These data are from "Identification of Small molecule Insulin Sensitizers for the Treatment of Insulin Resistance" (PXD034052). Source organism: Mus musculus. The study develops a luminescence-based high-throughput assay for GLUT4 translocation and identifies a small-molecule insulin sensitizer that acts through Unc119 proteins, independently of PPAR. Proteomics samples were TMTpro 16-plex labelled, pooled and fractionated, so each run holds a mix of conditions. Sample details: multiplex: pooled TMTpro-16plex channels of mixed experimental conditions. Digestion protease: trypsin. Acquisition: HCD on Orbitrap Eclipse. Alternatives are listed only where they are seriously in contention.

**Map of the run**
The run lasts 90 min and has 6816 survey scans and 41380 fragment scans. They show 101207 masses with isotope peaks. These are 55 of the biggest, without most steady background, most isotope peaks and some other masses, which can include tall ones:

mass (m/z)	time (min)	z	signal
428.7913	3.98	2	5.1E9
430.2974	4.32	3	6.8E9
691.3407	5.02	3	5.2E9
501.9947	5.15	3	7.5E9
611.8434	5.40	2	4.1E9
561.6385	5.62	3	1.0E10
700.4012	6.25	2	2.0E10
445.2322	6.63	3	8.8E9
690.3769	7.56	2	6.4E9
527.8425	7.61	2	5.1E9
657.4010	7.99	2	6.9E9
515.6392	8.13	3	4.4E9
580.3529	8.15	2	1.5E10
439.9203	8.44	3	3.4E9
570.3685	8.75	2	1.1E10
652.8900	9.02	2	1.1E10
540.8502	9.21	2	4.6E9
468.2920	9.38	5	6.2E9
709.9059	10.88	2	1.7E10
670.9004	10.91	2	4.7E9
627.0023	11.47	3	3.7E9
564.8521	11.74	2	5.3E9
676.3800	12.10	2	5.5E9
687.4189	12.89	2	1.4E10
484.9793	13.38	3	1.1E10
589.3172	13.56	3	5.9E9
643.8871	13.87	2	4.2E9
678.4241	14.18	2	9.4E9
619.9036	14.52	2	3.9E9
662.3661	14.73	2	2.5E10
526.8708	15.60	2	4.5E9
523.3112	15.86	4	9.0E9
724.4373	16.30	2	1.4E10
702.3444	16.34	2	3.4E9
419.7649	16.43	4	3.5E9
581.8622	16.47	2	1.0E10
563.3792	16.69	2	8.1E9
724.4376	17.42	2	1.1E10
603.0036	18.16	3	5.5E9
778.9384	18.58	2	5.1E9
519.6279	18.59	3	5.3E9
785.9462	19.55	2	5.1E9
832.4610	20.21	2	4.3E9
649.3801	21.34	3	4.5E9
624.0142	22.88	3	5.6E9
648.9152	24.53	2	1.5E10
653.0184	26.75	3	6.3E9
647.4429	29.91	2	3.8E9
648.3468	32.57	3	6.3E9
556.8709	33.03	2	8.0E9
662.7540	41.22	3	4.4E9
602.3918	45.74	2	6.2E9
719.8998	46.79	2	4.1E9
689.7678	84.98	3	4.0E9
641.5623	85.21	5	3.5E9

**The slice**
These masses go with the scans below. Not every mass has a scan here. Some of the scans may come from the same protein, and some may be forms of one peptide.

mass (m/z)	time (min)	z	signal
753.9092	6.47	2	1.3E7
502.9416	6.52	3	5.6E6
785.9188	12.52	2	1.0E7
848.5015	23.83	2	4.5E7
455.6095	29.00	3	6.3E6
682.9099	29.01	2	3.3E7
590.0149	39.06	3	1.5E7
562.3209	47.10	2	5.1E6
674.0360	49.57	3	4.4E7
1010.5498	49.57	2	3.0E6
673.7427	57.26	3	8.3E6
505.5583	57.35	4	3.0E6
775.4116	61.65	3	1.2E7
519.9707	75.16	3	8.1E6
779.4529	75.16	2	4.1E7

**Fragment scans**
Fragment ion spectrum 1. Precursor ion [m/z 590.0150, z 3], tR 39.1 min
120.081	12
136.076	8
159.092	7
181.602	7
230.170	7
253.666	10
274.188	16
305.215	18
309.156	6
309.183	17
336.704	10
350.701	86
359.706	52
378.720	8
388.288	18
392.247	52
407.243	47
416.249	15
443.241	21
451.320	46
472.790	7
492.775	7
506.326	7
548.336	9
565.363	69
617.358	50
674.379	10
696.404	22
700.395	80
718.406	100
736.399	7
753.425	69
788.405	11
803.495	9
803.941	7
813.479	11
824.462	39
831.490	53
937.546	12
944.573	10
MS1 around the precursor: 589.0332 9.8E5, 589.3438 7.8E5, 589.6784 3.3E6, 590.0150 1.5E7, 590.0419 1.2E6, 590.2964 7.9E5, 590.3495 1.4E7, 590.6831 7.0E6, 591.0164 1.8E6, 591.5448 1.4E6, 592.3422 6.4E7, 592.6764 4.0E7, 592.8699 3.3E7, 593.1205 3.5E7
Fragment annotation: y1 = 451.320; y2 = 565.363; y3 = 696.404; y4 = 753.425; y5 = 824.462; y6 = 937.546; b1 = 392.247; b3 = 617.358; b4 = 718.406; b5 = 831.490; b6 = 944.573; y2-NH3 = 548.336; y4-NH3 = 736.399; b4-H2O = 700.395; b5-H2O = 813.479; a5 = 803.495; cleaved tag = 305.215
Likeliest peptide: [TMTpro]-SPQTLLAGMNK[TMTpro] - near certain
From: ATP-binding cassette sub-family E member 1 (Abce1, P61222)

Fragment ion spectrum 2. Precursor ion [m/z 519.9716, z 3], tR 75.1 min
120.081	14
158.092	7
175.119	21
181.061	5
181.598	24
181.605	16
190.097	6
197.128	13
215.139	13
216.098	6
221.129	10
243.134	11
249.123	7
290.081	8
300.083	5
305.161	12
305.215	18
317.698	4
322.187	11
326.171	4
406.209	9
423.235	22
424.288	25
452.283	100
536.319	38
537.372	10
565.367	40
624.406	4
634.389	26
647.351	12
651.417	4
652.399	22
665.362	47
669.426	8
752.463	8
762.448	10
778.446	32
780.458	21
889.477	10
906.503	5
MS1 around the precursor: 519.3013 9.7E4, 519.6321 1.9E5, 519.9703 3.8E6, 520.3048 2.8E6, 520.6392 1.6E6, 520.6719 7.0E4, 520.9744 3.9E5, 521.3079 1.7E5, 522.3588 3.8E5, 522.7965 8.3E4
Fragment annotation: y1 = 175.119; y2 = 322.187; y3 = 423.235; y4 = 536.319; y5 = 665.362; y6 = 778.446; y7 = 906.503; b1 = 452.283; b2 = 565.367; b3 = 652.399; b4 = 780.458; y1-NH3 = 158.092; y2-NH3 = 305.161; y3-NH3 = 406.209; y5-H2O = 647.351; y7-NH3 = 889.477; b3-H2O = 634.389; b4-H2O = 762.448; a1 = 424.288; a2 = 537.372; a3 = 624.406; a4 = 752.463; internal-IT-H2O = 197.128; internal-IT = 215.139; internal-SQ = 216.098; internal-TF-CO = 221.129; internal-LE = 243.134; internal-TF = 249.123; imm F = 120.081; cleaved tag = 305.215
Likeliest peptide: [TMTpro]-FLSQLEITFR - near certain
From: ATP-binding cassette sub-family E member 1 (Abce1, P61222)

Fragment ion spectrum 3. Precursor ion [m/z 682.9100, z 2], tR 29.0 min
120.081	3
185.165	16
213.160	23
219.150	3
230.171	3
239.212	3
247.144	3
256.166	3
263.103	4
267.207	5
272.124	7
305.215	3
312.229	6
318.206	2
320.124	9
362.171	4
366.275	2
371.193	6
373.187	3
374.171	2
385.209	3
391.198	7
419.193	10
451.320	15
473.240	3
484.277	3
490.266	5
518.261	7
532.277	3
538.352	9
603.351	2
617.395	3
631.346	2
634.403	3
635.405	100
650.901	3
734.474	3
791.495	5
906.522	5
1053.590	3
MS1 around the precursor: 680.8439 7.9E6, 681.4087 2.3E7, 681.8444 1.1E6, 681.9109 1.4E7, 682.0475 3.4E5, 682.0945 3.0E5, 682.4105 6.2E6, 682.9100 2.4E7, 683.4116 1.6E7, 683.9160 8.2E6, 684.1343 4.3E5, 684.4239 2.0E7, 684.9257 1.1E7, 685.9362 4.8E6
Fragment annotation: y1 = 451.320; y2 = 538.352; y3 = 635.405; y4 = 734.474; y5 = 791.495; y6 = 906.522; y7 = 1053.590; b2 = 213.160; b3 = 312.229; b6 = 631.346; y3-H2O = 617.395; a2 = 185.165; a6 = 603.351; internal-VF-CO = 219.150; internal-VF = 247.144; internal-FD = 263.103; internal-DGV = 272.124; internal-FDG = 320.124; internal-VFD = 362.171; internal-VFDG = 419.193; imm F = 120.081; cleaved tag = 305.215
Likeliest peptide: VIVFDGVPSK[TMTpro] - near certain
From: ATP-binding cassette sub-family E member 1 (Abce1, P61222)

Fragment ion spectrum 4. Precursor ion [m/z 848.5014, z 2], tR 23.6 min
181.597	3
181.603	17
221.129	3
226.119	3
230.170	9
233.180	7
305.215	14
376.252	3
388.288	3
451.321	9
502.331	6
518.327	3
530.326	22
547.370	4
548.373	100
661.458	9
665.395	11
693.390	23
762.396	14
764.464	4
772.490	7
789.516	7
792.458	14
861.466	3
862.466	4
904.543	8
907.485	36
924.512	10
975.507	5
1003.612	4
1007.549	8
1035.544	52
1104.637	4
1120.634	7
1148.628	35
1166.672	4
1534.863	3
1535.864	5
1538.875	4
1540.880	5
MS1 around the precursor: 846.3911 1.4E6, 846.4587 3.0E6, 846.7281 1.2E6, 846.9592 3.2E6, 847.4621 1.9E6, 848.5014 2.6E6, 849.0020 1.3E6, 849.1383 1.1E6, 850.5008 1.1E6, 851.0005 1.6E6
Fragment annotation: y1 = 451.321; y2 = 548.373; y3 = 661.458; y4 = 789.516; y5 = 904.543; y6 = 1003.612; y7 = 1166.672; b2 = 530.326; b3 = 693.390; b4 = 792.458; b5 = 907.485; b6 = 1035.544; b7 = 1148.628; y4-NH3 = 772.490; a2 = 502.331; a3 = 665.395; a4 = 764.464; a6 = 1007.549; a7 = 1120.634; cleaved tag = 305.215
Likeliest peptide: [TMTpro]-PQYVDQIPK[TMTpro] - near certain
From: ATP-binding cassette sub-family E member 1 (Abce1, P61222)

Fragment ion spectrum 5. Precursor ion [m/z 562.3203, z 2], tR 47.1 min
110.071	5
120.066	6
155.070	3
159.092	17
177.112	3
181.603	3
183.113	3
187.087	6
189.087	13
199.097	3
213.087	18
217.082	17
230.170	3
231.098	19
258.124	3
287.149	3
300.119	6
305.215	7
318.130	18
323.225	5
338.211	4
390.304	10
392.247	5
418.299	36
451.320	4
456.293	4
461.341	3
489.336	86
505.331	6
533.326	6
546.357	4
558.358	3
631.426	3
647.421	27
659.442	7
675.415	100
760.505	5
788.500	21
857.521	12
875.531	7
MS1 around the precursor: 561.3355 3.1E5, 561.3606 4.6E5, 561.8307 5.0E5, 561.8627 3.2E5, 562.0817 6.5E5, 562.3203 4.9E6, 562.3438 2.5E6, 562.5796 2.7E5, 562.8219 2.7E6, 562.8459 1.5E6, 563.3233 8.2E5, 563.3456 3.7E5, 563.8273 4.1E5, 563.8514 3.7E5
Fragment annotation: y1 = 120.066; b1 = 418.299; b2 = 489.336; b3 = 675.415; b4 = 788.500; b5 = 875.531; y2-H2O = 231.098; y3-H2O = 318.130; b5-H2O = 857.521; a1 = 390.304; a2 = 461.341; a3 = 647.421; a4 = 760.505; internal-SE-CO = 189.087; internal-SE = 217.082; internal-AW = 258.124; imm W = 159.092; cleaved tag = 305.215
Likeliest peptide: [TMTpro]-IAWISET - near certain
From: ATP-binding cassette sub-family E member 1 (Abce1, P61222)

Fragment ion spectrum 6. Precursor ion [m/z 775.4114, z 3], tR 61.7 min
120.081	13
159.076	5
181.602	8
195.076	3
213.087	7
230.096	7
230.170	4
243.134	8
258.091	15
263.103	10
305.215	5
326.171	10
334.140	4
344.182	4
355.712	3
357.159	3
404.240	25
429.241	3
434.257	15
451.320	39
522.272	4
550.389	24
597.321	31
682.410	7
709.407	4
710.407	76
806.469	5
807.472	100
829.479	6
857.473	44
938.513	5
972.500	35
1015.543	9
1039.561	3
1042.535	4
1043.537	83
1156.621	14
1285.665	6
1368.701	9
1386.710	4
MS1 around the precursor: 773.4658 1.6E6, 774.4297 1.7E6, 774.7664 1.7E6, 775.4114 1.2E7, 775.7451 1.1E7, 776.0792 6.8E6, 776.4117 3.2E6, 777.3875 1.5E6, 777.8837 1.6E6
Fragment annotation: y1 = 451.320; y2 = 550.389; y3++ = 355.712; y4 = 807.472; y4++ = 404.240; y5 = 938.513; y6 = 1039.561; b1 = 434.257; b2 = 597.321; b3 = 710.407; b4 = 857.473; b5 = 972.500; b6 = 1043.537; b7 = 1156.621; b8 = 1285.665; b9 = 1386.710; b9-H2O = 1368.701; a3 = 682.410; a4 = 829.479; a6 = 1015.543; internal-PC[Carbamidomethyl]-CO = 230.096; internal-IE = 243.134; internal-PC[Carbamidomethyl] = 258.091; internal-FN[Deamidated] = 263.103; internal-IET-H2O = 326.171; internal-FN[Deamidated]A = 334.140; internal-IET = 344.182; internal-PC[Carbamidomethyl]V = 357.159; imm F = 120.081; cleaved tag = 305.215
Likeliest peptide: [TMTpro]-EYLFN[Deamidated]AIETMPC[Carbamidomethyl]VK[TMTpro] - near certain
From: Ribonucleoside-diphosphate reductase subunit M2 (Rrm2, P11157)

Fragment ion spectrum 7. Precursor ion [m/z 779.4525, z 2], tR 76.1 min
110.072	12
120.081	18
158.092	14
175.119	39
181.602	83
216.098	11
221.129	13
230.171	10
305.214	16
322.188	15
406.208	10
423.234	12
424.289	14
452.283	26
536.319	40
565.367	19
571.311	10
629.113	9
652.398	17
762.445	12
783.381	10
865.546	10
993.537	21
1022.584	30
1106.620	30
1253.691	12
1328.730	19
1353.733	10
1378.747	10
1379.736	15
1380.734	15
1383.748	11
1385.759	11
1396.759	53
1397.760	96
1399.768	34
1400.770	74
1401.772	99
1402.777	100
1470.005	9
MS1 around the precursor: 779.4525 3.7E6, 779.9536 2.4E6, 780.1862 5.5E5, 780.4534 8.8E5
The same neutral mass as scan 2, in a different charge state. Shared peaks include that scan's b1, b2, b3, y1, y2, y3 and y4.
Fragment annotation: y1 = 175.119; y2 = 322.188; y3 = 423.234; y4 = 536.319; y8 = 993.537; y9 = 1106.620; b1 = 452.283; b2 = 565.367; b3 = 652.398; b6 = 1022.584; y1-NH3 = 158.092; y3-NH3 = 406.208; b4-H2O = 762.445; a1 = 424.289; imm F = 120.081; cleaved tag = 305.214
Likeliest peptide: [TMTpro]-FLSQLEITFR - near certain
From: ATP-binding cassette sub-family E member 1 (Abce1, P61222)

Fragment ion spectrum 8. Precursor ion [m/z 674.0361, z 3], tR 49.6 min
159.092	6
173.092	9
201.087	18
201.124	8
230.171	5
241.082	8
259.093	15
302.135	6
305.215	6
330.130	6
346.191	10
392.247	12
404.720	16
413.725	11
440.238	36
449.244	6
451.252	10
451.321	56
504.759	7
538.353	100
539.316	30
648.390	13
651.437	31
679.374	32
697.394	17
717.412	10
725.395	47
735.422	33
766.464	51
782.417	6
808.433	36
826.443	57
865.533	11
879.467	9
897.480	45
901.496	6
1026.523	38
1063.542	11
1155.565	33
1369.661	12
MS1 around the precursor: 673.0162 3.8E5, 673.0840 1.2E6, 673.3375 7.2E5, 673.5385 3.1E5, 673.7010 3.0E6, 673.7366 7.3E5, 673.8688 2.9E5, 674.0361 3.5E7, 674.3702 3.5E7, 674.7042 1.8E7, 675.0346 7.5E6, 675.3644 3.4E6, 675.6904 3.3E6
Fragment annotation: y1 = 451.321; y2 = 538.353; y3 = 651.437; y4 = 766.464; y5 = 865.533; b1 = 392.247; b2 = 539.316; b3 = 725.395; b4 = 826.443; b5 = 897.480; b6 = 1026.523; b7 = 1155.565; b9 = 1369.661; b4-H2O = 808.433; b5-H2O = 879.467; a3 = 697.394; internal-TA = 173.092; internal-AE = 201.087; internal-LS = 201.124; internal-EE-H2O = 241.082; internal-EE = 259.093; internal-TAE = 302.135; internal-AEE = 330.130; imm W = 159.092; cleaved tag = 305.215
Likeliest peptide: [TMTpro]-SFWTAEEVDLSK[TMTpro] - near certain
From: Ribonucleoside-diphosphate reductase subunit M2 (Rrm2, P11157) (or a close relative)

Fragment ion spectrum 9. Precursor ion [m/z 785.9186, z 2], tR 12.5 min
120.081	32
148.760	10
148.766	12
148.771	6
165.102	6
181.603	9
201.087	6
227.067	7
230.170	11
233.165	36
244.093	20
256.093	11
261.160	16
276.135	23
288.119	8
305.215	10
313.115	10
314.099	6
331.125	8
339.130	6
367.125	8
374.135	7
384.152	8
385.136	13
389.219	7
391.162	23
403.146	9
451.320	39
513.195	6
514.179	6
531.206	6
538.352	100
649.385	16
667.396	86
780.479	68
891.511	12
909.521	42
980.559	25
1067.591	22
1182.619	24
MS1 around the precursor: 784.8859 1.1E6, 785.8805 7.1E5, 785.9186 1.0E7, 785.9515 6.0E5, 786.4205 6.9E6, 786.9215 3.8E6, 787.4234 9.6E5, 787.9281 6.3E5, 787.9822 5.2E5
Fragment annotation: y1 = 451.320; y2 = 538.352; y3 = 667.396; y4 = 780.479; y5 = 909.521; y6 = 980.559; y7 = 1067.591; y8 = 1182.619; b2 = 261.160; b3 = 389.219; y3-H2O = 649.385; y5-H2O = 891.511; a2 = 233.165; internal-AE = 201.087; internal-QD = 244.093; internal-FQ = 276.135; internal-SAE = 288.119; internal-QDS-H2O = 313.115; internal-QDS = 331.125; internal-FQD = 391.162; internal-DSAE = 403.146; imm F = 120.081; cleaved tag = 305.215
Likeliest peptide: IFQDSAELESK[TMTpro] - near certain
From: Ribonucleoside-diphosphate reductase subunit M2 (Rrm2, P11157)

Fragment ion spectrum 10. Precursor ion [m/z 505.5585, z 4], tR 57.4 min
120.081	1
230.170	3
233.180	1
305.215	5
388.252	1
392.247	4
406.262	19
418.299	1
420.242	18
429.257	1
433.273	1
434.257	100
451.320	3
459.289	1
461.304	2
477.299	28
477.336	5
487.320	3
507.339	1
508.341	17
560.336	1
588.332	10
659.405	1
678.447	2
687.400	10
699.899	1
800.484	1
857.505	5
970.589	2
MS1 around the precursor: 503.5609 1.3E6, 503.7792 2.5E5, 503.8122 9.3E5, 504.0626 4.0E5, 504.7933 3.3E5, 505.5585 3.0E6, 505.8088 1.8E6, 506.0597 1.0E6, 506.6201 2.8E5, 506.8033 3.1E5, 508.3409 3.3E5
Fragment annotation: y1 = 451.320; y2 = 508.341; y4 = 678.447; b2 = 459.289; b3 = 588.332; b4 = 687.400; b5 = 800.484; b6 = 857.505; b7 = 970.589; a3 = 560.336; a4 = 659.405; cleaved tag = 305.215
Likeliest peptide: [TMTpro]-PGEVLGLVGTNGIGK[TMTpro] - near certain
From: ATP-binding cassette sub-family E member 1 (Abce1, P61222)

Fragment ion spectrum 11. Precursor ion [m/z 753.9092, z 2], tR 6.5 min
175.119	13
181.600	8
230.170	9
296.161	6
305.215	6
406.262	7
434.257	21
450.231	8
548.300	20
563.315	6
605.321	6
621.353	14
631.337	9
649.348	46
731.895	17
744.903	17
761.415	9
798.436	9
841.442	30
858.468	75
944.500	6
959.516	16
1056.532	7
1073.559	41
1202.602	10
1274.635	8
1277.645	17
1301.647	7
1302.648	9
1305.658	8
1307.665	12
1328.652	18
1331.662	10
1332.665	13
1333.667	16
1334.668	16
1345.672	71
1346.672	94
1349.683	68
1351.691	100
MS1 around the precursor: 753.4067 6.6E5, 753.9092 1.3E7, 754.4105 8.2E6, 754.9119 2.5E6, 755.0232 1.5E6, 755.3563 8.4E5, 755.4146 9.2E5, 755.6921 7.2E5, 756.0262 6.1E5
Fragment annotation: y1 = 175.119; y4 = 450.231; y5 = 563.315; y7 = 761.415; y8 = 858.468; y9 = 959.516; y10 = 1073.559; b1 = 434.257; b2 = 548.300; b3 = 649.348; b6 = 944.500; y8-NH3 = 841.442; y10-NH3 = 1056.532; b3-H2O = 631.337; a1 = 406.262; a3 = 621.353; prec-H2O++ = 744.903; internal-TPP = 296.161; cleaved tag = 305.215
Likeliest peptide: [TMTpro]-ENTPPTLSSTR - near certain
From: Ribonucleoside-diphosphate reductase subunit M2 (Rrm2, P11157)

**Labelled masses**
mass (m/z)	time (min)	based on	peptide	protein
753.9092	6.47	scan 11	[TMTpro]-ENTPPTLSSTR	Rrm2
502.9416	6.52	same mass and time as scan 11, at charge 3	[TMTpro]-ENTPPTLSSTR	Rrm2
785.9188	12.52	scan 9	IFQDSAELESK[TMTpro]	Rrm2
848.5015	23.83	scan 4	[TMTpro]-PQYVDQIPK[TMTpro]	Abce1
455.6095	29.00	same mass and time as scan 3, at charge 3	VIVFDGVPSK[TMTpro]	Abce1
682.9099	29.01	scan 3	VIVFDGVPSK[TMTpro]	Abce1
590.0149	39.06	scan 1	[TMTpro]-SPQTLLAGMNK[TMTpro]	Abce1
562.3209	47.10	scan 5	[TMTpro]-IAWISET	Abce1
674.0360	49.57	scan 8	[TMTpro]-SFWTAEEVDLSK[TMTpro]	Rrm2 (or a close relative)
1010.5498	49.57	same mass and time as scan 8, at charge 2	[TMTpro]-SFWTAEEVDLSK[TMTpro]	Rrm2 (or a close relative)
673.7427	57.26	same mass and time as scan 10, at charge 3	[TMTpro]-PGEVLGLVGTNGIGK[TMTpro]	Abce1
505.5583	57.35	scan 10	[TMTpro]-PGEVLGLVGTNGIGK[TMTpro]	Abce1
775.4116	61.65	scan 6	[TMTpro]-EYLFN[Deamidated]AIETMPC[Carbamidomethyl]VK[TMTpro]	Rrm2
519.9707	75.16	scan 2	[TMTpro]-FLSQLEITFR	Abce1
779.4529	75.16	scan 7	[TMTpro]-FLSQLEITFR	Abce1

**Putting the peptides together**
- Scans 1, 2, 3, 4, 5, 7 and 10: 6 peptides of ATP-binding cassette sub-family E member 1 (Abce1, P61222). These scans cover residues 47-53, 102-116, 170-178, 532-541 and 547-567 of its 599 residues.
- Scans 6, 8, 9 and 11: 4 peptides of Ribonucleoside-diphosphate reductase subunit M2 (Rrm2, P11157). These scans cover residues 31-41, 51-61, 101-112 and 192-205 of its 390 residues. 1 of the peptides could also come from a close relative.